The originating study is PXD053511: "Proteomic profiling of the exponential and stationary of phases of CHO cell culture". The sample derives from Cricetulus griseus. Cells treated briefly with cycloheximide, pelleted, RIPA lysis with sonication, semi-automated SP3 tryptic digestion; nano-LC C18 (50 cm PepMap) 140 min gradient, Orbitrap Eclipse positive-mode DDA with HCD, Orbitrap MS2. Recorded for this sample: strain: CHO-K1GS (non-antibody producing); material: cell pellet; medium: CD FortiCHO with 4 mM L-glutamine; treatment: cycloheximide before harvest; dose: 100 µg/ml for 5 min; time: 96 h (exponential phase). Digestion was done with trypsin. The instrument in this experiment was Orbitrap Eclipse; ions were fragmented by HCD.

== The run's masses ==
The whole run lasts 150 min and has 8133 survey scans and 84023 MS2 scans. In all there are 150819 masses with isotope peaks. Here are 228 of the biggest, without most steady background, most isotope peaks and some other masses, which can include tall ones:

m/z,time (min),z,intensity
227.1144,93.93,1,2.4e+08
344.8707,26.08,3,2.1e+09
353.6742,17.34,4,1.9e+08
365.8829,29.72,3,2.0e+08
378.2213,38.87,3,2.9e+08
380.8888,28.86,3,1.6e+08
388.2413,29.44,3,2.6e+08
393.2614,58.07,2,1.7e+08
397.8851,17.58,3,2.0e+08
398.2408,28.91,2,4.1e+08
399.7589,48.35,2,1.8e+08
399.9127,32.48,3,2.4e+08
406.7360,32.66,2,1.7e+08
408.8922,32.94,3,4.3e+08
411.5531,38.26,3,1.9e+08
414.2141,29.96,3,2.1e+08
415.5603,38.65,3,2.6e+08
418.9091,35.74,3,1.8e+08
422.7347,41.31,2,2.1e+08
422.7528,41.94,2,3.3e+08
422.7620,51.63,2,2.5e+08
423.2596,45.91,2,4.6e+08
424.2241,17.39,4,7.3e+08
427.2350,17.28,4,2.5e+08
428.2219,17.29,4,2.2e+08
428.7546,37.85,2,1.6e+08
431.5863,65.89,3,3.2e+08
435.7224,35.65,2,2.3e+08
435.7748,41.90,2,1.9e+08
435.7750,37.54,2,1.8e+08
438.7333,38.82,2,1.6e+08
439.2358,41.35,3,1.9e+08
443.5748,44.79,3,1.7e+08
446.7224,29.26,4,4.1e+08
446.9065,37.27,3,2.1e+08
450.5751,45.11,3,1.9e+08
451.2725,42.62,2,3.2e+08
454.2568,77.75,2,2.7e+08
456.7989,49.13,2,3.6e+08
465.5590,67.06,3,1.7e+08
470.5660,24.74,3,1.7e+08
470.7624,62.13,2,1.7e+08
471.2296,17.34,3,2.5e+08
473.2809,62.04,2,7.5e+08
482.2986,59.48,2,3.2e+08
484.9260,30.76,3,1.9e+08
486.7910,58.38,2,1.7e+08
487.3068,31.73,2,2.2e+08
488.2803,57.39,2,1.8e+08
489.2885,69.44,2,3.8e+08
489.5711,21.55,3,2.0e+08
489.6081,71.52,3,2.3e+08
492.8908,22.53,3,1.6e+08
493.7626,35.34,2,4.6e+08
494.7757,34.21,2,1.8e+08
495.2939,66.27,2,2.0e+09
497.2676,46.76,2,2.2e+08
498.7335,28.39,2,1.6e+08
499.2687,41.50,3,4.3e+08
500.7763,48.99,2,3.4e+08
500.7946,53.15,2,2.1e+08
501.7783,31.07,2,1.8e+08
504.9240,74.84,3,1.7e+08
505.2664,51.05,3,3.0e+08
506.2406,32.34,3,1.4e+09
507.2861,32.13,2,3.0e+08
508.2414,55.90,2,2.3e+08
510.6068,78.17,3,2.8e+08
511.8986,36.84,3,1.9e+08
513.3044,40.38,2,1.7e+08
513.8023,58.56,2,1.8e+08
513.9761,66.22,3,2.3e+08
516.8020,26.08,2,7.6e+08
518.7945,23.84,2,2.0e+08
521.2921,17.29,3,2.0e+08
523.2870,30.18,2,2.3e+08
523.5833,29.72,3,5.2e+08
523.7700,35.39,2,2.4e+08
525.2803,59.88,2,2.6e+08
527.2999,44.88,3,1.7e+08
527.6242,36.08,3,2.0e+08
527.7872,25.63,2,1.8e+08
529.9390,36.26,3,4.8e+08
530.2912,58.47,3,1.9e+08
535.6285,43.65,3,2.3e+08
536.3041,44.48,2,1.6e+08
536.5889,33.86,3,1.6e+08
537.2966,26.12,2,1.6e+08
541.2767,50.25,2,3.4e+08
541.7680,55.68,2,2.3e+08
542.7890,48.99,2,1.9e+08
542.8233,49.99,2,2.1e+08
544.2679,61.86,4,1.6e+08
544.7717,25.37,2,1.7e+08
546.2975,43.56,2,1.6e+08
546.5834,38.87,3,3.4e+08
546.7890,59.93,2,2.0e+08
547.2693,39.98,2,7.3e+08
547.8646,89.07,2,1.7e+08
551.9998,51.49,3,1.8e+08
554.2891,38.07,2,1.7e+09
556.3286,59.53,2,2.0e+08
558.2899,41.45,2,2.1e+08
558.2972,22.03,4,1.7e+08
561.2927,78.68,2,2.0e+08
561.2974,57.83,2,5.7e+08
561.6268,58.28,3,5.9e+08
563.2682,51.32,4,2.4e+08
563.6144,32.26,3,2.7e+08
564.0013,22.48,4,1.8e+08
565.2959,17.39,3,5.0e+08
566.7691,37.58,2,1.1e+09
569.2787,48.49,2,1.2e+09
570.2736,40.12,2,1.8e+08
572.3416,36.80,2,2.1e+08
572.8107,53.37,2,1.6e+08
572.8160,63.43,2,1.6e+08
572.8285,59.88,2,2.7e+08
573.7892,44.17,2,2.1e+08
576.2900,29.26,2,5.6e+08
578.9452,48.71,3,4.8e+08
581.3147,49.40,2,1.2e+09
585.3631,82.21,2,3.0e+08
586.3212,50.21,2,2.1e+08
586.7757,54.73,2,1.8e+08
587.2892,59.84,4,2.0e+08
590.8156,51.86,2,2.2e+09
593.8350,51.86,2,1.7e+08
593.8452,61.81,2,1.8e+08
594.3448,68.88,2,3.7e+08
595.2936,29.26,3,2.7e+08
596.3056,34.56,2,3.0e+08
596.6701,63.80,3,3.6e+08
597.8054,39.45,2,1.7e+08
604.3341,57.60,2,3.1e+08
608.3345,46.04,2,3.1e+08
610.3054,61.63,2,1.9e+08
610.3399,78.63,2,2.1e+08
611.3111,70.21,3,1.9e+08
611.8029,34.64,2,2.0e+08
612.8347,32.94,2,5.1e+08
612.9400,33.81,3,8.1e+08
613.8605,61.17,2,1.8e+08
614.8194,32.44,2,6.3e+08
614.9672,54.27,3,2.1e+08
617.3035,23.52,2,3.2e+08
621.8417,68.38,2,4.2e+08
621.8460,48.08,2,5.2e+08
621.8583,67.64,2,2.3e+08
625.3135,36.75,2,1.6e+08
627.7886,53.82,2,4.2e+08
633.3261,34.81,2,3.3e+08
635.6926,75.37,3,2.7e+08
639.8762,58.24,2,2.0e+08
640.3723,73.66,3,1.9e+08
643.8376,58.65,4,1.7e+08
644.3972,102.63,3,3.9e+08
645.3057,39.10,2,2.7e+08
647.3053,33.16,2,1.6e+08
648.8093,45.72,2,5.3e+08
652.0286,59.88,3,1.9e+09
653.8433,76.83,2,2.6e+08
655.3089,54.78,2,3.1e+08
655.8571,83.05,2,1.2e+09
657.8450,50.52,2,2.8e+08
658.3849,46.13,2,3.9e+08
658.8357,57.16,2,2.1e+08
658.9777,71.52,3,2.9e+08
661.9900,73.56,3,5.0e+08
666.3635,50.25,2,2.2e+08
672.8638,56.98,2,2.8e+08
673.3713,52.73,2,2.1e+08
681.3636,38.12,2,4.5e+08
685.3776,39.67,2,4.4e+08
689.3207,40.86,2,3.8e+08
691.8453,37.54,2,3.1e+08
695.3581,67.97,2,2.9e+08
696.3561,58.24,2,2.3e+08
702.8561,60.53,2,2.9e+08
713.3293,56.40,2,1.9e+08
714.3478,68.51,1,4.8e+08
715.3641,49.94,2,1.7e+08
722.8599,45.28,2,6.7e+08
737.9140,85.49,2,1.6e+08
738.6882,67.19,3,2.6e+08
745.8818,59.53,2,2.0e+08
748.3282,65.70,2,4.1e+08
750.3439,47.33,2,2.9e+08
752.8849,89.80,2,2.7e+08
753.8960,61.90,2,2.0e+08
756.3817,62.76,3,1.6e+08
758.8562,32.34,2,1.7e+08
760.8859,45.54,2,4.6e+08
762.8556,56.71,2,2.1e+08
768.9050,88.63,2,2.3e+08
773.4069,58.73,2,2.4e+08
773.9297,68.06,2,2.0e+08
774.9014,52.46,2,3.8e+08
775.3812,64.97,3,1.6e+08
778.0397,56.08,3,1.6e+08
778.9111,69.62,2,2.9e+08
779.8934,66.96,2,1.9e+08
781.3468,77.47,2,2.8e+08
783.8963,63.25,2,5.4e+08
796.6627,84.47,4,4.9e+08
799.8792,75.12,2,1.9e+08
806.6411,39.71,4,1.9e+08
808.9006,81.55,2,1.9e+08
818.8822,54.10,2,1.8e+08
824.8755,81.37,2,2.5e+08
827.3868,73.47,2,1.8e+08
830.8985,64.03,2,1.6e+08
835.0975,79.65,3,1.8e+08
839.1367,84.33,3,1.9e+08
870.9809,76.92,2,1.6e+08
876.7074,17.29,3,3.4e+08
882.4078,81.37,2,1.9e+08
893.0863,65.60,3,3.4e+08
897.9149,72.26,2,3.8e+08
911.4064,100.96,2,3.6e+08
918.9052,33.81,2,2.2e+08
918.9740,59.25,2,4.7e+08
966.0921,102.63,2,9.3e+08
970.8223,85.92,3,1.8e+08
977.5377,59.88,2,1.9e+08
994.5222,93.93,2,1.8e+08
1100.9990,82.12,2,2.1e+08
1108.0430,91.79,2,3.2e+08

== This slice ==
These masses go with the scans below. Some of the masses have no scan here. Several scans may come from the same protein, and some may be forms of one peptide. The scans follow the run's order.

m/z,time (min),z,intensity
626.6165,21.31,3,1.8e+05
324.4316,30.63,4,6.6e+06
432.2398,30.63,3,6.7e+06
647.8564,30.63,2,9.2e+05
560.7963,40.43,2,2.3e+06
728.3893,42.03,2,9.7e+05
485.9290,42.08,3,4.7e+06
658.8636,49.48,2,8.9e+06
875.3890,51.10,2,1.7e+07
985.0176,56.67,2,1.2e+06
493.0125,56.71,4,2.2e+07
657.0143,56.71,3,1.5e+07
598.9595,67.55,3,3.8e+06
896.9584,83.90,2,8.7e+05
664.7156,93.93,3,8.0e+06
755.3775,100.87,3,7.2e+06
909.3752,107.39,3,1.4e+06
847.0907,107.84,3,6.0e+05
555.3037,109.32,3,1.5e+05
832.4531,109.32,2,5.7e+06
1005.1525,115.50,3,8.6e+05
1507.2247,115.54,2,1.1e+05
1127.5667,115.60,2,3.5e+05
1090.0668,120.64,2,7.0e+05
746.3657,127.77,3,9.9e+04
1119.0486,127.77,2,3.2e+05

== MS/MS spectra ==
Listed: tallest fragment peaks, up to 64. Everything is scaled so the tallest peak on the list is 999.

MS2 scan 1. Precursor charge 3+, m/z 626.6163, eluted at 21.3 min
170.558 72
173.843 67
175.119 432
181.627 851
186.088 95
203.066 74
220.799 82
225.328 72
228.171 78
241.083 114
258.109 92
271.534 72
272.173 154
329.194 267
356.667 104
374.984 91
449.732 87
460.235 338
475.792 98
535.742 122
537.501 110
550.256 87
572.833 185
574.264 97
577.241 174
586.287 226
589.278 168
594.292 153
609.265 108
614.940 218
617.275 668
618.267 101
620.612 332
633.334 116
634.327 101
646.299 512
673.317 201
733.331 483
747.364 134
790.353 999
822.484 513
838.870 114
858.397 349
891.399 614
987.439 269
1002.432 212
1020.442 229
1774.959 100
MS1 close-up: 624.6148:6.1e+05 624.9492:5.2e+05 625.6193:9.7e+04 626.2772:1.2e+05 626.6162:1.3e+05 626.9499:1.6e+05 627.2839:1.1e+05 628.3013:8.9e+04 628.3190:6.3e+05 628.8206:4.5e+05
Ranking:
1. KVDAGDSGQETGSGEMGPR: 0.99
From: Cdc42 effector protein 4 (Cdc42ep4, G3GTI2)
Assigned peaks:
| m/z | ion |
|---|---|
| 790.353 | y8 |
| 891.399 | y9 |
| 646.299 | y6 |
| 733.331 | y7 |
| 175.119 | y1 |
| 858.397 | b9 |
| 460.235 | y4 |
| 620.612 | parent-18(3+) |
| 987.439 | b10 |
| 329.194 | y3 |
| 1020.442 | y10 |
| 586.287 | b6 |
| 1002.432 | y10-18 |
| 673.317 | b7 |
| 589.278 | y5 |
| 272.173 | y2 |
| 535.742 | b11-18(2+) |
| 356.667 | b8-18(2+) |
| 186.088 | int GQ |
| 258.109 | int QE |
| 228.171 | b2 |
| 203.066 | int DS |

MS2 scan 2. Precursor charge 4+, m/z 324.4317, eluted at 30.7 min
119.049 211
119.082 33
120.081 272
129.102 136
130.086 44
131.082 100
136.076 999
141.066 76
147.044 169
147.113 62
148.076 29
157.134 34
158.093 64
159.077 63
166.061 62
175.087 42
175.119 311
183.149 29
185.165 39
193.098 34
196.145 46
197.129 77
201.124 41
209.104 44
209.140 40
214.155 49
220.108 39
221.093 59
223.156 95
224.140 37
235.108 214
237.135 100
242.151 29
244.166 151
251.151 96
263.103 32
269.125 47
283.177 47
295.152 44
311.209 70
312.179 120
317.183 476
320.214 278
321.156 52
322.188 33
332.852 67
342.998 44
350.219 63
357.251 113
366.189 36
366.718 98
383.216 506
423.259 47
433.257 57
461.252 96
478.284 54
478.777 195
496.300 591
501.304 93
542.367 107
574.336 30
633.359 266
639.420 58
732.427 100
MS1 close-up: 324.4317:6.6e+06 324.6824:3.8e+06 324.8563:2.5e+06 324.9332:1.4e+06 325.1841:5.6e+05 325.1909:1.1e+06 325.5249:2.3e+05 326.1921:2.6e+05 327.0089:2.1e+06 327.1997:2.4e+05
Ranking:
1. YGTQLVHLAHR: 0.99
From: DNA replication licensing factor MCM7 (Mcm7, A0A8C2MVH8)
Assigned peaks:
| m/z | ion |
|---|---|
| 136.076 | Imm-Y |
| 496.300 | y4 |
| 383.216 | y3 |
| 317.183 | y5(2+) |
| 175.119 | y1 |
| 633.359 | y5 |
| 478.777 | y8-17(2+) |
| 312.179 | y2 |
| 237.135 | int VH |
| 732.427 | y6 |
| 131.082 | int GT-28 |
| 366.718 | y6(2+) |
| 251.151 | int HL |
| 223.156 | int HL-28 |
| 141.066 | int GT-18 |
| 158.093 | y1-17 |
| 159.077 | int GT |
| 350.219 | int LVH |
| 221.093 | b2 |
| 214.155 | int QL-28 |
| 423.259 | y7(2+) |
| 209.104 | int AH |
| 295.152 | y2-17 |
| 209.140 | int VH-28 |
| 366.189 | y3-17 |
| 193.098 | a2 |
| 322.188 | int HLA |
| 242.151 | int QL |

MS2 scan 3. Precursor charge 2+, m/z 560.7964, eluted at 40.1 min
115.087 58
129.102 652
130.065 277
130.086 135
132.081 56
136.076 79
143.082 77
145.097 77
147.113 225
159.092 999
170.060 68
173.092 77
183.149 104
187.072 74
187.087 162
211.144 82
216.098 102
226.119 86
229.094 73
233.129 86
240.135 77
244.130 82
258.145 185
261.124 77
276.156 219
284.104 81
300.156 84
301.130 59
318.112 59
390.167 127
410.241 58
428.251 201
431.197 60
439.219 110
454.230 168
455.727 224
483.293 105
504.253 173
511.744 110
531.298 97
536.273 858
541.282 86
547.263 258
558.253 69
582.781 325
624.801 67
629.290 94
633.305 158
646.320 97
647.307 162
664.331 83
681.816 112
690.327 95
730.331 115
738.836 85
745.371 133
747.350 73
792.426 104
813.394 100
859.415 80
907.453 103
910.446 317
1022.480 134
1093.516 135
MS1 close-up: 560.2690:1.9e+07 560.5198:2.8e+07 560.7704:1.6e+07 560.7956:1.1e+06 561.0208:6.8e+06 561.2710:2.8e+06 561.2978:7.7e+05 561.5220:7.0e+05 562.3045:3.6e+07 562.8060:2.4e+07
Ranking: not identified
Several fragments fit a peptide of similar m/z: KLGEMWNNTAADDKQPYEK [z=4] - y1 147.113, y2 276.156, b4 428.251, y3 439.219, y4 536.273, y5 664.331, b6 745.371, y6 792.426, b7 859.415, y7 907.453, y8 1022.480, y9 1093.516

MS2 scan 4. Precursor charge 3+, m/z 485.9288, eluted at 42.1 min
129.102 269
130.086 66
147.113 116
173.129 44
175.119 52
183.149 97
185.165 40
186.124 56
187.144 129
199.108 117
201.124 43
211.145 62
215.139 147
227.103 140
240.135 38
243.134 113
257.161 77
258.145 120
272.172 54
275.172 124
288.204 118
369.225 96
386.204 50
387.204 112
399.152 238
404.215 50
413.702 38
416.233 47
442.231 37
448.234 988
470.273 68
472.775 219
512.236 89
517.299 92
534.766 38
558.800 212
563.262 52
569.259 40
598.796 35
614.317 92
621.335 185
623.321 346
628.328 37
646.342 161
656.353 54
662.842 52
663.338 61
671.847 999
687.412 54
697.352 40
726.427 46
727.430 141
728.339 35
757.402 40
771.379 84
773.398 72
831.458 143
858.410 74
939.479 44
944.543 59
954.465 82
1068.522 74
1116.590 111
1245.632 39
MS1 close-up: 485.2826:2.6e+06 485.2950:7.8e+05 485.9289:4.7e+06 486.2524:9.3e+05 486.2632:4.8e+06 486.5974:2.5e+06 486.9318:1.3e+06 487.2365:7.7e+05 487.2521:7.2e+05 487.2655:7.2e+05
Ranking:
1. LPEGDLGKEIEQK: 0.99
From: Eukaryotic translation initiation factor 5A (Eif5a, A0A8C2MWQ9)
Assigned peaks:
| m/z | ion |
|---|---|
| 671.847 | y12(2+) |
| 448.234 | y12(3+) |
| 623.321 | y11(2+) |
| 129.102 | y1-18 |
| 399.152 | int PEGD |
| 472.775 | y8(2+) |
| 558.800 | y10(2+) |
| 646.342 | y5 |
| 215.139 | int EI-28 |
| 831.458 | y7 |
| 227.103 | int PE |
| 275.172 | y2 |
| 258.145 | y2-17 |
| 199.108 | int PE-28 |
| 147.113 | y1 |
| 243.134 | int EI |
| 1116.590 | y10 |
| 183.149 | a2 |
| 517.299 | y4 |
| 614.317 | y11-18(2+) |
| 512.236 | b5 |
| 257.161 | y2-18 |
| 130.086 | y1-17 |
| 211.145 | b2 |
| 663.338 | y12-17(2+) |
| 944.543 | y8 |
| 186.124 | int GK |
| 662.842 | y12-18(2+) |
| 404.215 | y3 |
| 386.204 | y3-18 |
| 416.233 | y7(2+) |
| 939.479 | b9 |
| 569.259 | int PEGDLG |
| 1245.632 | y11 |
| 628.328 | y5-18 |

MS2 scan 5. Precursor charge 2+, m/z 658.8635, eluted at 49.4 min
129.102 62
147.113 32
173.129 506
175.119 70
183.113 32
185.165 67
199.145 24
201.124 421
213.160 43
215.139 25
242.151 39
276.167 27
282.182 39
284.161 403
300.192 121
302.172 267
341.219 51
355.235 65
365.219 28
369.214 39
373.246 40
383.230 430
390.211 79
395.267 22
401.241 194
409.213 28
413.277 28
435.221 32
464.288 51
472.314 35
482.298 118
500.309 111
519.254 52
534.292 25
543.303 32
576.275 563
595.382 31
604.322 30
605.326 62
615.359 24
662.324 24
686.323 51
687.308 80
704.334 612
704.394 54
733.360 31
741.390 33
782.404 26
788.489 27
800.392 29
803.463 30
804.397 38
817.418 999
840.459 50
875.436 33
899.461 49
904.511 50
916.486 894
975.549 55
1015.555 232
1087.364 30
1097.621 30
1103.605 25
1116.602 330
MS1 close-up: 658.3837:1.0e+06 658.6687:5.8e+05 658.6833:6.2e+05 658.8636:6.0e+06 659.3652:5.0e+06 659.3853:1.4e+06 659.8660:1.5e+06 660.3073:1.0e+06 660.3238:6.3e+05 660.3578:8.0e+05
Ranking:
1. SITVVLQGENTR: 0.99
From: DNA replication licensing factor MCM7 (Mcm7, A0A8C2MVH8)
Assigned peaks:
| m/z | ion |
|---|---|
| 817.418 | y7 |
| 916.486 | y8 |
| 704.334 | y6 |
| 576.275 | y5 |
| 173.129 | a2 |
| 383.230 | b4-18 |
| 201.124 | b2 |
| 284.161 | b3-18 |
| 1116.602 | y10 |
| 302.172 | b3 |
| 1015.555 | y9 |
| 401.241 | b4 |
| 300.192 | int TVV |
| 482.298 | b5-18 |
| 500.309 | b5 |
| 687.308 | y6-17 |
| 390.211 | y3 |
| 175.119 | y1 |
| 519.254 | y4 |
| 686.323 | y6-18 |
| 899.461 | y8-17 |
| 373.246 | a4 |
| 282.182 | int TVV-18 |
| 242.151 | int LQ |
| 472.314 | a5 |
| 183.113 | b2-18 |
| 595.382 | b6-18 |
| 800.392 | y7-17 |
| 409.213 | y7(2+) |
| 413.277 | int ITVV |
| 276.167 | y2 |
| 215.139 | int IT |
| 199.145 | int VV |
Probable second peptide in the scan: VLQATVVAVGSGSK [z=2] - y1 147.113, b2 213.160, b3 341.219, y5 435.221, y6 534.292, y7 605.326, y8 704.394, y9 803.463, y10 904.511, y11 975.549, y12 1103.605

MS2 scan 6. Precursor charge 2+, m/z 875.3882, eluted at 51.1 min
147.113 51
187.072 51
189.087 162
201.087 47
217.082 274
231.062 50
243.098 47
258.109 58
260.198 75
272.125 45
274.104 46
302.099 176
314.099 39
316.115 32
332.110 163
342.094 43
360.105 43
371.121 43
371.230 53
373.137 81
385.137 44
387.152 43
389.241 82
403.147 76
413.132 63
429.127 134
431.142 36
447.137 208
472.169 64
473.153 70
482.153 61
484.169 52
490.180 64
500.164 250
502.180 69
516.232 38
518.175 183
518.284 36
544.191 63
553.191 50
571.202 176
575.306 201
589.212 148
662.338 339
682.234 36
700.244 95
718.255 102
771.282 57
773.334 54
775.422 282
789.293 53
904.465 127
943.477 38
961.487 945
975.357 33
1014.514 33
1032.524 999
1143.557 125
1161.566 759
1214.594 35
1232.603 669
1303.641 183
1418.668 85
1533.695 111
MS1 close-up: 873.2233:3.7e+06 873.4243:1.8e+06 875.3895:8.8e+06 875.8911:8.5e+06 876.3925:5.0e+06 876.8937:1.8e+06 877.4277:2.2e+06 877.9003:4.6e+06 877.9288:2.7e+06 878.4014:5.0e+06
Ranking:
1. SEDDAAEAGELSGEELK: 0.99
From: DNA replication licensing factor MCM7 (Mcm7, A0A8C2MVH8)
Assigned peaks:
| m/z | ion |
|---|---|
| 1032.524 | y10 |
| 961.487 | y9 |
| 1161.566 | y11 |
| 1232.603 | y12 |
| 662.338 | y6 |
| 775.422 | y7 |
| 217.082 | b2 |
| 500.164 | b5-18 |
| 447.137 | b4 |
| 575.306 | y5 |
| 518.175 | b5 |
| 1303.641 | y13 |
| 571.202 | b6-18 |
| 302.099 | int DDA |
| 332.110 | b3 |
| 189.087 | a2 |
| 589.212 | b6 |
| 429.127 | b4-18 |
| 904.465 | y8 |
| 1143.557 | y11-18 |
| 1533.695 | y15 |
| 718.255 | b7 |
| 700.244 | b7-18 |
| 1418.668 | y14 |
| 389.241 | y3 |
| 373.137 | int DDAA |
| 403.147 | int SGEE |
| 260.198 | y2 |
| 490.180 | a5 |
| 258.109 | int DAA |
| 771.282 | b8-18 |
| 789.293 | b8 |
| 371.230 | y3-18 |
| 147.113 | y1 |
| 187.072 | int DA |
| 231.062 | int DD |
| 201.087 | int AE |
| 274.104 | int SGE |
| 272.125 | int AAE |
| 342.094 | int EDD-18 |
| 360.105 | int EDD |
| 387.152 | int DAAE |
| 314.099 | b3-18 |
| 943.477 | y9-18 |
| 518.284 | y4 |
| 431.142 | int EDDA |
| 1214.594 | y12-18 |
| 1014.514 | y10-18 |
| 975.357 | b10 |
| 316.115 | int GEE |

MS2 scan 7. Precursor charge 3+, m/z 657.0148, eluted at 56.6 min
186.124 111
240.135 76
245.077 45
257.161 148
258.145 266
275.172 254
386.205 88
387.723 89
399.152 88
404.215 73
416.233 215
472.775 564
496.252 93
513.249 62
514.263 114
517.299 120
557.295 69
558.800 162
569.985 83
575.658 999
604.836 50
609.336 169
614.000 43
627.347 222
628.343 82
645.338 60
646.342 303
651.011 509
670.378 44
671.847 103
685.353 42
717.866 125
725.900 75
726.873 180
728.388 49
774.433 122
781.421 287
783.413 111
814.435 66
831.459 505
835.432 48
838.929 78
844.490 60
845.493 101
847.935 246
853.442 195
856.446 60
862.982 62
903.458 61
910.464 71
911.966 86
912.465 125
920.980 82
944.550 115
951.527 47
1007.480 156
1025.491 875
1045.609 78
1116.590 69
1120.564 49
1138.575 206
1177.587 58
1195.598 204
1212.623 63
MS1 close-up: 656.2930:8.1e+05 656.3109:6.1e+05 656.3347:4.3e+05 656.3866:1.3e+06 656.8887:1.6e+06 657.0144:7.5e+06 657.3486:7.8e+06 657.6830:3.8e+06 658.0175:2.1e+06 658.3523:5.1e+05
Compared with scan 4, the neutral mass is about 513.26 Da heavier. The peaks in common include scan 4's y5, y7, y7(2+), y8, y8(2+), y10, y10(2+) and y12(2+). Moved by the same mass: that scan's b5 to 1025.491 (b9 here).
Ranking:
1. EDLRLPEGDLGKEIEQK: 0.99
From: Eukaryotic translation initiation factor 5A (Eif5a, A0A8C2MWQ9)
Assigned peaks:
| m/z | ion |
|---|---|
| 575.658 | y15(3+) |
| 1025.491 | b9 |
| 472.775 | y8(2+) |
| 651.011 | parent-18(3+) |
| 831.459 | y7 |
| 646.342 | y5 |
| 258.145 | y2-17 |
| 275.172 | y2 |
| 847.935 | b15(2+) |
| 627.347 | b5 |
| 416.233 | y7(2+) |
| 1138.575 | b10 |
| 1195.598 | b11 |
| 853.442 | b7 |
| 726.873 | b13(2+) |
| 609.336 | b5-18 |
| 558.800 | y10(2+) |
| 1007.480 | b9-18 |
| 257.161 | y2-18 |
| 912.465 | b16(2+) 13C |
| 717.866 | b13-18(2+) |
| 774.433 | y6 |
| 517.299 | y4 |
| 944.550 | y8 |
| 514.263 | b4 |
| 783.413 | b14(2+) |
| 186.124 | int GK |
| 671.847 | y12(2+) |
| 496.252 | b4-18 |
| 387.723 | y6(2+) |
| 399.152 | int PEGD |
| 386.205 | y3-18 |
| 911.966 | b16(2+) |
| 838.929 | b15-18(2+) |
| 404.215 | y3 |
| 910.464 | b8 |
| 1116.590 | y10 |
| 814.435 | y7-17 |
| 513.249 | b9(2+) |
| 862.982 | y15(2+) |
| 903.458 | b16-17(2+) |
| 1177.587 | b11-18 |
| 1120.564 | b10-18 |
| 728.388 | y13(2+) |
| 835.432 | b7-18 |
| 245.077 | b2 |
| 614.000 | y16(3+) |

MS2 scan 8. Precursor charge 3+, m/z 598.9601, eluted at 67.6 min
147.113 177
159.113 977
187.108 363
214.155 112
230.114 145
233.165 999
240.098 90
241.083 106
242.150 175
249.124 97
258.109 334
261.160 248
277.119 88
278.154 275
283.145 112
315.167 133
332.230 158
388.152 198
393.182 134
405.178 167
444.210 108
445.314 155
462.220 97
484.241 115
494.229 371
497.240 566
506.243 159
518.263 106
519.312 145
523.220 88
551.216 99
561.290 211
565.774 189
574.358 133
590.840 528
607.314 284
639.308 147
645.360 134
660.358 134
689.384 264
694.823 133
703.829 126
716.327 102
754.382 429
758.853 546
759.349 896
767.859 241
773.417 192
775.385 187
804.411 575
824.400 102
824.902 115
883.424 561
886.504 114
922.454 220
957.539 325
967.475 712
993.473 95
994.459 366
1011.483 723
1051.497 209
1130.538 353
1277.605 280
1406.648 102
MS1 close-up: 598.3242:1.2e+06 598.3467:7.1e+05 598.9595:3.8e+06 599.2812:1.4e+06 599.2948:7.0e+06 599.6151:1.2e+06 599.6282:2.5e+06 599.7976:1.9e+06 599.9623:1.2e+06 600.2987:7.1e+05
Ranking:
1. FLQEFYYDDELGKK: 0.99
From: DNA replication licensing factor MCM7 (Mcm7, A0A8C2MVH8)
Assigned peaks:
| m/z | ion |
|---|---|
| 233.165 | a2 |
| 759.349 | y12-17(2+) |
| 967.475 | y8 |
| 804.411 | y7 |
| 758.853 | y12-18(2+) |
| 1130.538 | y9 |
| 258.109 | int QE |
| 1277.605 | y10 |
| 689.384 | y6 |
| 261.160 | b2 |
| 767.859 | y12(2+) |
| 565.774 | y9(2+) |
| 147.113 | y1 |
| 242.150 | int LQ |
| 405.178 | int QEF |
| 332.230 | y3 |
| 445.314 | y4 |
| 639.308 | y10(2+) |
| 230.114 | int QE-28 |
| 574.358 | y5 |
| 694.823 | y11-18(2+) |
| 703.829 | y11(2+) |
| 484.241 | y8(2+) |
| 824.902 | y13(2+) 13C |
| 214.155 | int LQ-28 |
| 518.263 | b4 |
| 1406.648 | y11 |
| 824.400 | y13(2+) |
| 249.124 | int EF-28 |
| 240.098 | int QE-18 |
| 277.119 | int EF |
Probable second peptide in the scan: SVQEFLTDMK [z=2] - b2 187.108, y2 278.154, b3 315.167, y3 393.182, b4 444.210, y4 494.229, y5 607.314, y6 754.382, y7 883.424, y8 1011.483

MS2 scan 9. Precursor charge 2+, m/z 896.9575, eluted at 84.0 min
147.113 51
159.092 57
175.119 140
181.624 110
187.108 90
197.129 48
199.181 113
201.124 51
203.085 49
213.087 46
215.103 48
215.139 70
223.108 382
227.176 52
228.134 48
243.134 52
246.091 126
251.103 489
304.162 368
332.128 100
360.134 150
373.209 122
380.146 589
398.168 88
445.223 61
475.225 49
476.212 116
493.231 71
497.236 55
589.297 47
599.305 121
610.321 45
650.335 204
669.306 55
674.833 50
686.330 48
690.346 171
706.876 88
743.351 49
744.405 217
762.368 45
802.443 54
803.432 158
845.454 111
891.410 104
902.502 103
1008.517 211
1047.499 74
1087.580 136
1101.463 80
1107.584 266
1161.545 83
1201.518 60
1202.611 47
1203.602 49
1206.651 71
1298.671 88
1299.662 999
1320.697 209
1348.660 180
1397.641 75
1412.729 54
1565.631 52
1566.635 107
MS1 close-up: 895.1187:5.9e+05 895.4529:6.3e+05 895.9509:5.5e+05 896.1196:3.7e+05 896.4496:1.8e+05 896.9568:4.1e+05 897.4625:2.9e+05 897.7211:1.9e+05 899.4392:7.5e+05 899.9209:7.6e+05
Ranking:
1. MNNINVVYTPWSNLK: 0.99
From: Coiled-coil domain-containing protein 25 (Ccdc25, A0A8C2M417)
Assigned peaks:
| m/z | ion |
|---|---|
| 1107.584 | y9 |
| 744.405 | y6 |
| 1008.517 | y8 |
| 1320.697 | y11 |
| 360.134 | b3 |
| 246.091 | b2 |
| 845.454 | y7 |
| 1206.651 | y10 |
| 159.092 | Imm-W |
| 669.306 | b6-17 |
| 147.113 | y1 |
| 686.330 | b6 |

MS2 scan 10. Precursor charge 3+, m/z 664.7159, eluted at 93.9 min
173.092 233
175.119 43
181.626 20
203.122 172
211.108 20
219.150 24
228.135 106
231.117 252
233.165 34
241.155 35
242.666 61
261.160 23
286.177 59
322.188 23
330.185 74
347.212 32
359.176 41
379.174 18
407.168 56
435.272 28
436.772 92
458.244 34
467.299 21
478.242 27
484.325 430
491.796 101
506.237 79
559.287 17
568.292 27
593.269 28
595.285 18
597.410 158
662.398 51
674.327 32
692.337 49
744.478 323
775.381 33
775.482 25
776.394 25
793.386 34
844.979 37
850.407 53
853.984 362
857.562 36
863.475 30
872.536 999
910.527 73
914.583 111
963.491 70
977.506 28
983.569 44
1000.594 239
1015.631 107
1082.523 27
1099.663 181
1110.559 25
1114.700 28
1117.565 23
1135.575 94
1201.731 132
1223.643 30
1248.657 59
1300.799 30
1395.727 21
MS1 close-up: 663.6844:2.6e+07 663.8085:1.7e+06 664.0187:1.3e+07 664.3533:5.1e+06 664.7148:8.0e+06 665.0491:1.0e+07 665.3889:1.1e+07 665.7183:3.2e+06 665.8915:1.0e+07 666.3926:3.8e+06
Ranking:
1. TALPGDHVSVTGIFLPVLR: 0.99
From: DNA replication licensing factor MCM7 (Mcm7, A0A8C2MVH8)
Assigned peaks:
| m/z | ion |
|---|---|
| 484.325 | y4 |
| 853.984 | y16(2+) |
| 744.478 | y6 |
| 173.092 | b2 |
| 597.410 | y5 |
| 1201.731 | y11 |
| 914.583 | y8 |
| 1015.631 | y9 |
| 1135.575 | b12 |
| 506.237 | int PGDHV |
| 910.527 | y17(2+) |
| 242.666 | y4(2+) |
| 286.177 | b3 |
| 1248.657 | b13 |
| 407.168 | int PGDH |
| 692.337 | b7 |
| 175.119 | y1 |
| 844.979 | y16-18(2+) |
| 857.562 | y7 |
| 233.165 | int IF-28 |
| 674.327 | b7-18 |
| 1300.799 | y12 |
| 977.506 | b10 |
| 1114.700 | y10 |
| 593.269 | int PGDHVS |
| 568.292 | b12(2+) |
| 261.160 | int IF |
| 1117.565 | b12-18 |
| 467.299 | y4-17 |
| 1395.727 | b14 |
| 559.287 | b12-18(2+) |
Probable second peptide in the scan: VMVQPINLIFR [z=2] - b2 231.117, y2 322.188, b3 330.185, y3 435.272, b4 458.244, y5 662.398, y6 775.482, y7 872.536, y8 1000.594, y9 1099.663

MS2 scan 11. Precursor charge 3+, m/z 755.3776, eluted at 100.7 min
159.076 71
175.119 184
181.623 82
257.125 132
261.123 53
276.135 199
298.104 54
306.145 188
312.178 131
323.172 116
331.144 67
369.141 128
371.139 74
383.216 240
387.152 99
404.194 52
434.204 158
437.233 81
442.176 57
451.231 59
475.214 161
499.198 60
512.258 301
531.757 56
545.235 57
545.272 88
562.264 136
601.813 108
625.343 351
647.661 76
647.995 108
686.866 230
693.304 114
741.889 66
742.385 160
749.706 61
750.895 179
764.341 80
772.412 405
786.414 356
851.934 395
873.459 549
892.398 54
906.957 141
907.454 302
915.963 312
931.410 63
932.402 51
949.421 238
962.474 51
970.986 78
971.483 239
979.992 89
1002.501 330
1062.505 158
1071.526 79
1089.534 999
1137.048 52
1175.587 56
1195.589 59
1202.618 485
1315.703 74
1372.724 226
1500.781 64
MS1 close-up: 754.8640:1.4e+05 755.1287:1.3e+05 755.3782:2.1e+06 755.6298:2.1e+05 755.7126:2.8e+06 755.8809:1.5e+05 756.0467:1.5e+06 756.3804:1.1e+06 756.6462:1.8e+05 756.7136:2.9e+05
Ranking:
1. TGFQQMAQGLLSETFLEAHR: 0.99
From: DNA replication licensing factor MCM7 (Mcm7, A0A8C2MVH8)
Assigned peaks:
| m/z | ion |
|---|---|
| 1089.534 | y9 |
| 873.459 | y7 |
| 1202.618 | y10 |
| 772.412 | y6 |
| 851.934 | y15(2+) |
| 786.414 | y14(2+) |
| 625.343 | y5 |
| 1002.501 | y8 |
| 915.963 | y16(2+) |
| 907.454 | y16-17(2+) |
| 512.258 | y4 |
| 383.216 | y3 |
| 971.483 | y17-17(2+) |
| 949.421 | b9 |
| 686.866 | y12(2+) |
| 1372.724 | y12 |
| 276.135 | int FQ |
| 306.145 | b3 |
| 175.119 | y1 |
| 750.895 | y13(2+) |
| 742.385 | y13-17(2+) |
| 1062.505 | b10 |
| 434.204 | b4 |
| 906.957 | y16-18(2+) |
| 562.264 | b5 |
| 257.125 | int QQ |
| 312.178 | y2 |
| 693.304 | b6 |
| 601.813 | y10(2+) |
| 979.992 | y17(2+) |
| 545.272 | y9(2+) |
| 437.233 | y7(2+) |
| 764.341 | b7 |
| 1071.526 | y9-18 |
| 970.986 | y17-18(2+) |
| 1315.703 | y11 |
| 159.076 | b2 |
| 331.144 | int QMA |
| 741.889 | y13-18(2+) |
| 1500.781 | y13 |
| 931.410 | b9-18 |
| 749.706 | parent-17(3+) |
| 451.231 | int LEAH |
| 545.235 | b5-17 |
| 1175.587 | b11 |
| 892.398 | b8 |
| 404.194 | int FQQ |
| 932.402 | b9-17 |

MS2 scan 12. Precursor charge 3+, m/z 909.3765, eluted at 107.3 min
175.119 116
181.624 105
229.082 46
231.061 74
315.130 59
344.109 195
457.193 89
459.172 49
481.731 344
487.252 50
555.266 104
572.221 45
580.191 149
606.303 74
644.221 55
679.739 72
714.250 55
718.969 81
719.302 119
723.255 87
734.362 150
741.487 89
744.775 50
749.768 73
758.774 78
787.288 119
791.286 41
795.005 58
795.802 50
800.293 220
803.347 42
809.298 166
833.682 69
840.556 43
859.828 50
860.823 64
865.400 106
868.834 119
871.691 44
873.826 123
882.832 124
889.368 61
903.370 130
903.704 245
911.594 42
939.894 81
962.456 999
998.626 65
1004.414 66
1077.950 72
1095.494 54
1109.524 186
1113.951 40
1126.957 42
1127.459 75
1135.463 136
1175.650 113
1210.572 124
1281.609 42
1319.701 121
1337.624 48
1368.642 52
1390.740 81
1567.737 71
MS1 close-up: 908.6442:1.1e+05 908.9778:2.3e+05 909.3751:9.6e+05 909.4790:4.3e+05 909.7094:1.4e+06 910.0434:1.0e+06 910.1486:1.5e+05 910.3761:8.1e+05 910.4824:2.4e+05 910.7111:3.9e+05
Ranking:
1. ADDLDFET[+79.9663]GDAGASATFPMQC[+57.0215]SALR: 0.75
From: Eukaryotic translation initiation factor 5A (Eif5a, A0A8C2MWQ9), if the peptide is right
Assigned peaks:
| m/z | ion |
|---|---|
| 962.456 | y8 |
| 481.731 | y8(2+) |
| 903.704 | parent-17(3+) |
| 1109.524 | y9 |
| 734.362 | y6 |
| 903.370 | parent-18(3+) |
| 1210.572 | y10 |
| 175.119 | y1 |
| 865.400 | y7 |
| 555.266 | y9(2+) |
| 231.061 | int DD |
| 606.303 | y5 |
| 1567.737 | y15 |
| 315.130 | int DAGA |
| 1368.642 | y12 |
| 459.172 | int DDLD |
| 1281.609 | y11 |

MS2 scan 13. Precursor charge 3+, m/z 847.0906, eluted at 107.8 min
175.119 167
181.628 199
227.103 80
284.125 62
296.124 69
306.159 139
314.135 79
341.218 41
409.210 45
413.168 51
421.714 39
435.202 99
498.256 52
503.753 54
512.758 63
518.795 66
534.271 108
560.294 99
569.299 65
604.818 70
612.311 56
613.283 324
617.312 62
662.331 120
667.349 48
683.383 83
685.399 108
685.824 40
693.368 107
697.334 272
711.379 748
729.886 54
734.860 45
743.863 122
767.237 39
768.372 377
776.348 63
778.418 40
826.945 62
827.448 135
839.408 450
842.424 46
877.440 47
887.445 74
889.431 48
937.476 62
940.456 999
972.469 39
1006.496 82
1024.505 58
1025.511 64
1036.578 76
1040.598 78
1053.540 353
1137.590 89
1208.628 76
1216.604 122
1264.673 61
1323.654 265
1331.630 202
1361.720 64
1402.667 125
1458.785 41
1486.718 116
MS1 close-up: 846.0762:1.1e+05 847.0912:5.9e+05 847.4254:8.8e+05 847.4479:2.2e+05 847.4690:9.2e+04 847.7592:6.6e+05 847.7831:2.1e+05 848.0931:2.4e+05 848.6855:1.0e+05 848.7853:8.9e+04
Ranking:
1. ERQPTVPESLADYITAAYVEMR: 0.99
From: DNA replication licensing factor MCM7 (Mcm7, A0A8C2MVH8)
Assigned peaks:
| m/z | ion |
|---|---|
| 940.456 | y8 |
| 711.379 | b6 |
| 839.408 | y7 |
| 768.372 | y6 |
| 1053.540 | y9 |
| 613.283 | int PESLAD |
| 697.334 | y5 |
| 1323.654 | b12 |
| 1331.630 | y11 |
| 175.119 | y1 |
| 306.159 | y2 |
| 1402.667 | y12 |
| 1216.604 | y10 |
| 743.863 | b13(2+) |
| 662.331 | b12(2+) |
| 1486.718 | b13 |
| 534.271 | y4 |
| 693.368 | b6-18 |
| 560.294 | b10-18(2+) |
| 435.202 | y3 |
| 1137.590 | b10 |
| 683.383 | a6 |
| 1006.496 | b9-18 |
| 227.103 | int PE |
| 314.135 | int PES |
| 1208.628 | b11 |
| 604.818 | b11(2+) |
| 296.124 | int PES-18 |
| 569.299 | b10(2+) |
| 1025.511 | b9 13C |
| 512.758 | b9(2+) |
| 937.476 | b8 |
| 1024.505 | b9 |
| 612.311 | b5 |
| 503.753 | b9-18(2+) |
| 498.256 | int PESLA |
| 877.440 | b16-18(2+) |
| 734.860 | b13-18(2+) |

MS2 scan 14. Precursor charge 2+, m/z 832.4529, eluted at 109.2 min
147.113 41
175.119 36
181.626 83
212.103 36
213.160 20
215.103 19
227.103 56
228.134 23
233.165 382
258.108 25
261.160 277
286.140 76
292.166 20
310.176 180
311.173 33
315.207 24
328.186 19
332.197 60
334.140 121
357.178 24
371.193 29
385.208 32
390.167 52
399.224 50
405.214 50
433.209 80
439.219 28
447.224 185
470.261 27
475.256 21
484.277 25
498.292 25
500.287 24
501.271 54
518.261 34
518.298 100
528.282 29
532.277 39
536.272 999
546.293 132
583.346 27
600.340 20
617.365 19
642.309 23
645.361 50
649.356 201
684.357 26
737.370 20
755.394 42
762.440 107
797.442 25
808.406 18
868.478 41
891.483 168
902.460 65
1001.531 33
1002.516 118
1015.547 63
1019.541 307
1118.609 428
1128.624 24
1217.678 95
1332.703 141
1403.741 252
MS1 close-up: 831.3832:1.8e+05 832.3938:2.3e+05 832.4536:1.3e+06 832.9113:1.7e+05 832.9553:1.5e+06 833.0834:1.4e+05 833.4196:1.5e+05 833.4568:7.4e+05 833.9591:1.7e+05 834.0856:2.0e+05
Ranking:
1. LFADVVQELLPEYK: 0.99
From: DNA replication licensing factor MCM7 (Mcm7, A0A8C2MVH8)
Assigned peaks:
| m/z | ion |
|---|---|
| 536.272 | y4 |
| 1118.609 | y9 |
| 233.165 | a2 |
| 1019.541 | y8 |
| 261.160 | b2 |
| 1403.741 | y12 |
| 649.356 | y5 |
| 447.224 | b4 |
| 310.176 | y2 |
| 891.483 | y7 |
| 1332.703 | y11 |
| 546.293 | b5 |
| 334.140 | int FAD |
| 1002.516 | y8-17 |
| 762.440 | y6 |
| 518.298 | a5 |
| 1217.678 | y10 |
| 433.209 | int FADV |
| 286.140 | int ADV |
| 902.460 | b8 |
| 1015.547 | b9 |
| 332.197 | b3 |
| 227.103 | int PE |
| 501.271 | y8-18(2+) |
| 390.167 | int PEY |
| 645.361 | b6 |
| 147.113 | y1 |
| 518.261 | y4-18 |
| 1001.531 | y8-18 |
| 385.208 | int ADVV |
| 528.282 | b5-18 |
| 371.193 | int QEL |
| 439.219 | y3 |
| 470.261 | int VQEL |
| 484.277 | int QELL |
| 258.108 | int QE |
| 1128.624 | b10 |
| 357.178 | int VQE |
| 228.134 | int VQ |
| 292.166 | y2-18 |
| 600.340 | y10-18(2+) |
| 617.365 | a6 |
| 215.103 | int DV |

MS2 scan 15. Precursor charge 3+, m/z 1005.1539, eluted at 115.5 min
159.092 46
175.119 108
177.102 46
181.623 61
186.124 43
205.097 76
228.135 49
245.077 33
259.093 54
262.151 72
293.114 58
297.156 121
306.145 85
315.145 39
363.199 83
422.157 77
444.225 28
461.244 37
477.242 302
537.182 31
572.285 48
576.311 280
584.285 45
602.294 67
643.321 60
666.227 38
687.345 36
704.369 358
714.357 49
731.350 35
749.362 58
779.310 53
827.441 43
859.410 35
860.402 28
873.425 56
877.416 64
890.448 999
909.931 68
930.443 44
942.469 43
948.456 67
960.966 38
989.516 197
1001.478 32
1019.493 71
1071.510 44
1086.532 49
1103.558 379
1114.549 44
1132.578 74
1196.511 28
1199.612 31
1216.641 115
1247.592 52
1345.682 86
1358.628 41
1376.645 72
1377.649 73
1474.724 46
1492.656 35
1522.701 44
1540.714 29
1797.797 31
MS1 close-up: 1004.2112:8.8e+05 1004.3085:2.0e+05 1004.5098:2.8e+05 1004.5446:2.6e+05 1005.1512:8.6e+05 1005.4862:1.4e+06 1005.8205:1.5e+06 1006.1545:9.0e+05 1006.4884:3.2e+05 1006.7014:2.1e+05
Ranking:
1. GFTPAQFQAALDEYEELNVWQVNTSR: 0.99
From: DNA replication licensing factor MCM7 (Mcm7, A0A8C2MVH8)
Assigned peaks:
| m/z | ion |
|---|---|
| 890.448 | y7 |
| 1103.558 | y9 |
| 704.369 | y6 |
| 477.242 | y4 |
| 576.311 | y5 |
| 989.516 | y8 |
| 297.156 | int PAQ |
| 1216.641 | y10 |
| 175.119 | y1 |
| 1345.682 | y11 |
| 306.145 | b3 |
| 363.199 | y3 |
| 422.157 | int EYE |
| 205.097 | b2 |
| 1132.578 | b11 |
| 1377.649 | b13 13C |
| 262.151 | y2 |
| 1376.645 | b13 |
| 1019.493 | b10 |
| 948.456 | b9 |
| 602.294 | b6 |
| 877.416 | b8 |
| 643.321 | int PAQFQA |
| 293.114 | int EY |
| 749.362 | b7 |
| 873.425 | y7-17 |
| 259.093 | int EE |
| 1086.532 | y9-17 |
| 228.135 | int LN |
| 572.285 | int PAQFQ |
| 1474.724 | y12 |
| 177.102 | a2 |
| 159.092 | Imm-W |
| 584.285 | b6-18 |
| 930.443 | b9-18 |
| 1358.628 | b13-18 |
| 315.145 | int WQ |
| 687.345 | y6-17 |
| 859.410 | b8-18 |
| 731.350 | b7-18 |
| 245.077 | int DE |
| 1001.478 | b10-18 |
| 1797.797 | b16 |
| 537.182 | int DEYE |
| 1199.612 | y10-17 |
| 444.225 | int PAQF |
| 860.402 | b8-17 |

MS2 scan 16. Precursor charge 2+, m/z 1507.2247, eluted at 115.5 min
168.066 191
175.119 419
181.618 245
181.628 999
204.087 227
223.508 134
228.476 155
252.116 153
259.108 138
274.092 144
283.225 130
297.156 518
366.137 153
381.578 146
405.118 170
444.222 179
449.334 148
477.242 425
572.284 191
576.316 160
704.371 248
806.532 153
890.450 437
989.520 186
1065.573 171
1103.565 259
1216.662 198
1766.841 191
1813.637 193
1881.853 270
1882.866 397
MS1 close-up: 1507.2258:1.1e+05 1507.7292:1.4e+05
Same neutral mass as scan 15, at another charge and at about the same time. The peaks in common include scan 15's y1, y4, y5, y6, y7, y8, y9 and y10.
Ranking:
1. GFTPAQFQAALDEYEELNVWQVNTSR: 0.90
From: DNA replication licensing factor MCM7 (Mcm7, A0A8C2MVH8)
Assigned peaks:
| m/z | ion |
|---|---|
| 297.156 | int PAQ |
| 890.450 | y7 |
| 477.242 | y4 |
| 175.119 | y1 |
| 1882.866 | y15 13C |
| 1881.853 | y15 |
| 1103.565 | y9 |
| 704.371 | y6 |
| 1216.662 | y10 |
| 572.284 | int PAQFQ |
| 1766.841 | y14 |
| 989.520 | y8 |
| 444.222 | int PAQF |
| 576.316 | y5 |

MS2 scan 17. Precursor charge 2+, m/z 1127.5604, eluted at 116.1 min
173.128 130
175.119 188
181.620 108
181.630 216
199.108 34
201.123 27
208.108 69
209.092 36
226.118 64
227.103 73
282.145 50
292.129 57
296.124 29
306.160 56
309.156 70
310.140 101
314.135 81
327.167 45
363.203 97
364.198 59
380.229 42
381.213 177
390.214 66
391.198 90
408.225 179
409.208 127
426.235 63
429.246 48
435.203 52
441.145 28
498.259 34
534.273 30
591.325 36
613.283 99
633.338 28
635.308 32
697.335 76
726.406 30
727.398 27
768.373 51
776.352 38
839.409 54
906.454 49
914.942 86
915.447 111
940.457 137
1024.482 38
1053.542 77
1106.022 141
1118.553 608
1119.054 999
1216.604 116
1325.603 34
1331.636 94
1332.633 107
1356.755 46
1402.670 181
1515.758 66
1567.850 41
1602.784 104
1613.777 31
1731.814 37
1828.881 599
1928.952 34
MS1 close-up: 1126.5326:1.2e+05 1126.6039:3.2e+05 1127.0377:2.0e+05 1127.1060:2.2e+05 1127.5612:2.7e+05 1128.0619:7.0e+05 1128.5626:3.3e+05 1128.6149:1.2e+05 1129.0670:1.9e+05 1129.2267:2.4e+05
Relative to scan 13, the neutral mass is about 285.14 Da lighter. Shared peaks include scan 13's y5, y6, y7, y8, y9, y10, y11 and y12. Shifted by that mass: that scan's b5 to 327.167 (b3 here), b6 to 426.235 (b4 here).
Ranking:
1. QPTVPESLADYITAAYVEMR: 0.99
From: DNA replication licensing factor MCM7 (Mcm7, A0A8C2MVH8)
Assigned peaks:
| m/z | ion |
|---|---|
| 1119.054 | parent-17(2+) |
| 1118.553 | parent-18(2+) |
| 1828.881 | y16 |
| 175.119 | y1 |
| 1402.670 | y12 |
| 408.225 | b4-18 |
| 940.457 | y8 |
| 173.128 | int TV-28 |
| 409.208 | b4-17 |
| 1216.604 | y10 |
| 915.447 | y16(2+) 13C |
| 1332.633 | y11 13C |
| 1602.784 | y14 |
| 310.140 | b3-17 |
| 613.283 | int PESLAD |
| 1331.636 | y11 |
| 914.942 | y16(2+) |
| 314.135 | int PES |
| 1053.542 | y9 |
| 697.335 | y5 |
| 227.103 | int PE |
| 309.156 | b3-18 |
| 208.108 | b2-18 |
| 1515.758 | y13 |
| 226.118 | b2 |
| 426.235 | b4 |
| 306.160 | y2 |
| 839.409 | y7 |
| 435.203 | y3 |
| 768.373 | y6 |
| 906.454 | b9-17 |
| 327.167 | b3 |
| 1731.814 | y15 |
| 209.092 | b2-17 |
| 199.108 | int PT |
| 498.259 | int PESLA |
| 635.308 | b6-17 |
| 534.273 | y4 |
| 296.124 | int PES-18 |
| 201.123 | int TV |

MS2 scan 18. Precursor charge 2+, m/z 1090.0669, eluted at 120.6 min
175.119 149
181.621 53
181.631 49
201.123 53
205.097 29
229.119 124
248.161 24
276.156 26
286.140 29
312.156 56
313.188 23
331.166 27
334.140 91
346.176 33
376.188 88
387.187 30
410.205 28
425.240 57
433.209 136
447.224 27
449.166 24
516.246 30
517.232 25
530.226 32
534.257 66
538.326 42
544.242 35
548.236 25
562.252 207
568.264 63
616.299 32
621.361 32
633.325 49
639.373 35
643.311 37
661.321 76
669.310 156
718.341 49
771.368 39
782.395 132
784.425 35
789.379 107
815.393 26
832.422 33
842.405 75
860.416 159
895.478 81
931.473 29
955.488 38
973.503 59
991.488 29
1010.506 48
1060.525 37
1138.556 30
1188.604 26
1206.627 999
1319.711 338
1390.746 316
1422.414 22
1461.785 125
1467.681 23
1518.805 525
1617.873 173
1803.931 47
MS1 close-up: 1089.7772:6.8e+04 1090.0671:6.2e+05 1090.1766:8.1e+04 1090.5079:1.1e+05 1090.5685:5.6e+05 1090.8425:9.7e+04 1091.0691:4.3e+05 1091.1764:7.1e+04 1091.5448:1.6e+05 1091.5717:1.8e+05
Ranking:
1. DLFGEVGAALPVDILTYEEK: 0.99
From: Ribonuclease P protein subunit p14 (H671_1g3076, A0A061IIL5)
Assigned peaks:
| m/z | ion |
|---|---|
| 1206.627 | y10 |
| 1518.805 | y14 |
| 1319.711 | y11 |
| 1390.746 | y12 |
| 562.252 | b5 |
| 1617.873 | y15 |
| 860.416 | b9 |
| 669.310 | y5 |
| 433.209 | b4 |
| 782.395 | y6 |
| 1461.785 | y13 |
| 229.119 | b2 |
| 789.379 | b8 |
| 334.140 | int FGE |
| 376.188 | b3 |
| 895.478 | y7 |
| 661.321 | b6 |
| 842.405 | b9-18 |
| 534.257 | a5 |
| 568.264 | y4 |
| 973.503 | b10 |
| 425.240 | int LPVD |
| 312.156 | int PVD |
| 201.123 | a2 |
| 718.341 | b7 |
| 633.325 | a6 |
| 1010.506 | y8 |
| 1803.931 | y17 |
| 538.326 | int PVDIL |
| 771.368 | b8-18 |
| 955.488 | b10-18 |
| 643.311 | b6-18 |
| 544.242 | b5-18 |
| 639.373 | int PVDILT |
| 832.422 | a9 |
| 387.187 | y3-18 |
| 205.097 | int FG |
| 286.140 | int GEV |
| 447.224 | int LFGE |
| 276.156 | y2 |
| 313.188 | int GAAL |

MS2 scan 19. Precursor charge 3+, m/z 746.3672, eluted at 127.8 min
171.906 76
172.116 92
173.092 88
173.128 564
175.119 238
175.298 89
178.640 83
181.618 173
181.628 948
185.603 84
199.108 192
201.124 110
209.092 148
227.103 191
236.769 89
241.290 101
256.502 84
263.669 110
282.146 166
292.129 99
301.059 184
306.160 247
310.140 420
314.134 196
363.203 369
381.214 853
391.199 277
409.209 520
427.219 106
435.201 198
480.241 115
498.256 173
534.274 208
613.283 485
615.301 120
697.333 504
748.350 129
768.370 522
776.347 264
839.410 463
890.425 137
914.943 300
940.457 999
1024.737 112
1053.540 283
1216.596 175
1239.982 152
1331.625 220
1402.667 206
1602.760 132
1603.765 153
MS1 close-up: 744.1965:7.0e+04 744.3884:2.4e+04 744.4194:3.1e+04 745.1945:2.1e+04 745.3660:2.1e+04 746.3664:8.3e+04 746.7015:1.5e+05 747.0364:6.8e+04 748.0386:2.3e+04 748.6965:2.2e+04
Against scan 17, this peptide measures about 17.03 Da lighter. Shared peaks include scan 17's y6, y7, y8, y9, y10, y11, y12 and y16(2+). Shifted by that mass: that scan's b2 to 209.092, b3 to 310.140, b4 to 409.209.
Ranking:
1. [-17.0265]-QPTVPESLADYITAAYVEMR: 0.99
From: DNA replication licensing factor MCM7 (Mcm7, A0A8C2MVH8)
Assigned peaks:
| m/z | ion |
|---|---|
| 940.457 | y8 |
| 381.214 | a4 |
| 173.128 | int TV-28 |
| 768.370 | y6 |
| 409.209 | b4 |
| 697.333 | y5 |
| 613.283 | int PESLAD |
| 839.410 | y7 |
| 310.140 | b3 |
| 914.943 | y16(2+) |
| 1053.540 | y9 |
| 391.199 | b4-18 |
| 306.160 | y2 |
| 175.119 | y1 |
| 1331.625 | y11 |
| 534.274 | y4 |
| 1402.667 | y12 |
| 435.201 | y3 |
| 314.134 | int PES |
| 199.108 | int PT |
| 227.103 | int PE |
| 1216.596 | y10 |
| 498.256 | int PESLA |
| 282.146 | a3 |
| 209.092 | b2 |
| 201.124 | int TV |
| 427.219 | int TVPE |
| 292.129 | b3-18 |
| 173.092 | int TA |

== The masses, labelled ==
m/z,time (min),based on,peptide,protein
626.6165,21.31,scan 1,KVDAGDSGQETGSGEMGPR,Cdc42ep4
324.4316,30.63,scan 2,YGTQLVHLAHR,Mcm7
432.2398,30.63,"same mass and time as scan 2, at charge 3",YGTQLVHLAHR,Mcm7
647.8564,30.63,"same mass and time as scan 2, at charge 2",YGTQLVHLAHR,Mcm7
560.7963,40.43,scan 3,unknown,-
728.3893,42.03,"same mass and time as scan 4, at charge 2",LPEGDLGKEIEQK,Eif5a
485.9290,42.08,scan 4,LPEGDLGKEIEQK,Eif5a
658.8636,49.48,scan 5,SITVVLQGENTR,Mcm7
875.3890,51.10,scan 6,SEDDAAEAGELSGEELK,Mcm7
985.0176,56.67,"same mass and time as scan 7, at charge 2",EDLRLPEGDLGKEIEQK,Eif5a
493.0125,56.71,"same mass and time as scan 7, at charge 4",EDLRLPEGDLGKEIEQK,Eif5a
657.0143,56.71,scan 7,EDLRLPEGDLGKEIEQK,Eif5a
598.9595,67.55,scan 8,FLQEFYYDDELGKK,Mcm7
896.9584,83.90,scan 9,MNNINVVYTPWSNLK,Ccdc25
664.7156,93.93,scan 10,TALPGDHVSVTGIFLPVLR,Mcm7
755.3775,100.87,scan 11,TGFQQMAQGLLSETFLEAHR,Mcm7
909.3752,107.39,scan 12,ADDLDFET[+79.9663]GDAGASATFPMQC[+57.0215]SALR (uncertain),"Eif5a, if the peptide is right"
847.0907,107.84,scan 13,ERQPTVPESLADYITAAYVEMR,Mcm7
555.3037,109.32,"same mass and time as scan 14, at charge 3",LFADVVQELLPEYK,Mcm7
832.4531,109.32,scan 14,LFADVVQELLPEYK,Mcm7
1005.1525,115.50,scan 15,GFTPAQFQAALDEYEELNVWQVNTSR,Mcm7
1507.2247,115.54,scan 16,GFTPAQFQAALDEYEELNVWQVNTSR,Mcm7
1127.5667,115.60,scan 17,QPTVPESLADYITAAYVEMR,Mcm7
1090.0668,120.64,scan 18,DLFGEVGAALPVDILTYEEK,Ribonuclease P protein subunit p14 (A0A061IIL5)
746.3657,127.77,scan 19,[-17.0265]-QPTVPESLADYITAAYVEMR,Mcm7
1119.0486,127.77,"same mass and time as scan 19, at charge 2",[-17.0265]-QPTVPESLADYITAAYVEMR,Mcm7

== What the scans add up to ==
- Scans 2, 5, 6, 8, 10, 11, 13, 14, 15, 16, 17 and 19: 10 peptides of DNA replication licensing factor MCM7 (Mcm7, A0A8C2MVH8). These scans cover residues 16-29, 33-43, 76-89, 252-302, 309-325, 568-589 and 688-713 of its 719 residues.
- Scans 4 and 7: 2 peptides of Eukaryotic translation initiation factor 5A (Eif5a, A0A8C2MWQ9). These scans cover residues 110-126 of its 154 residues. Scan 12 may belong here too.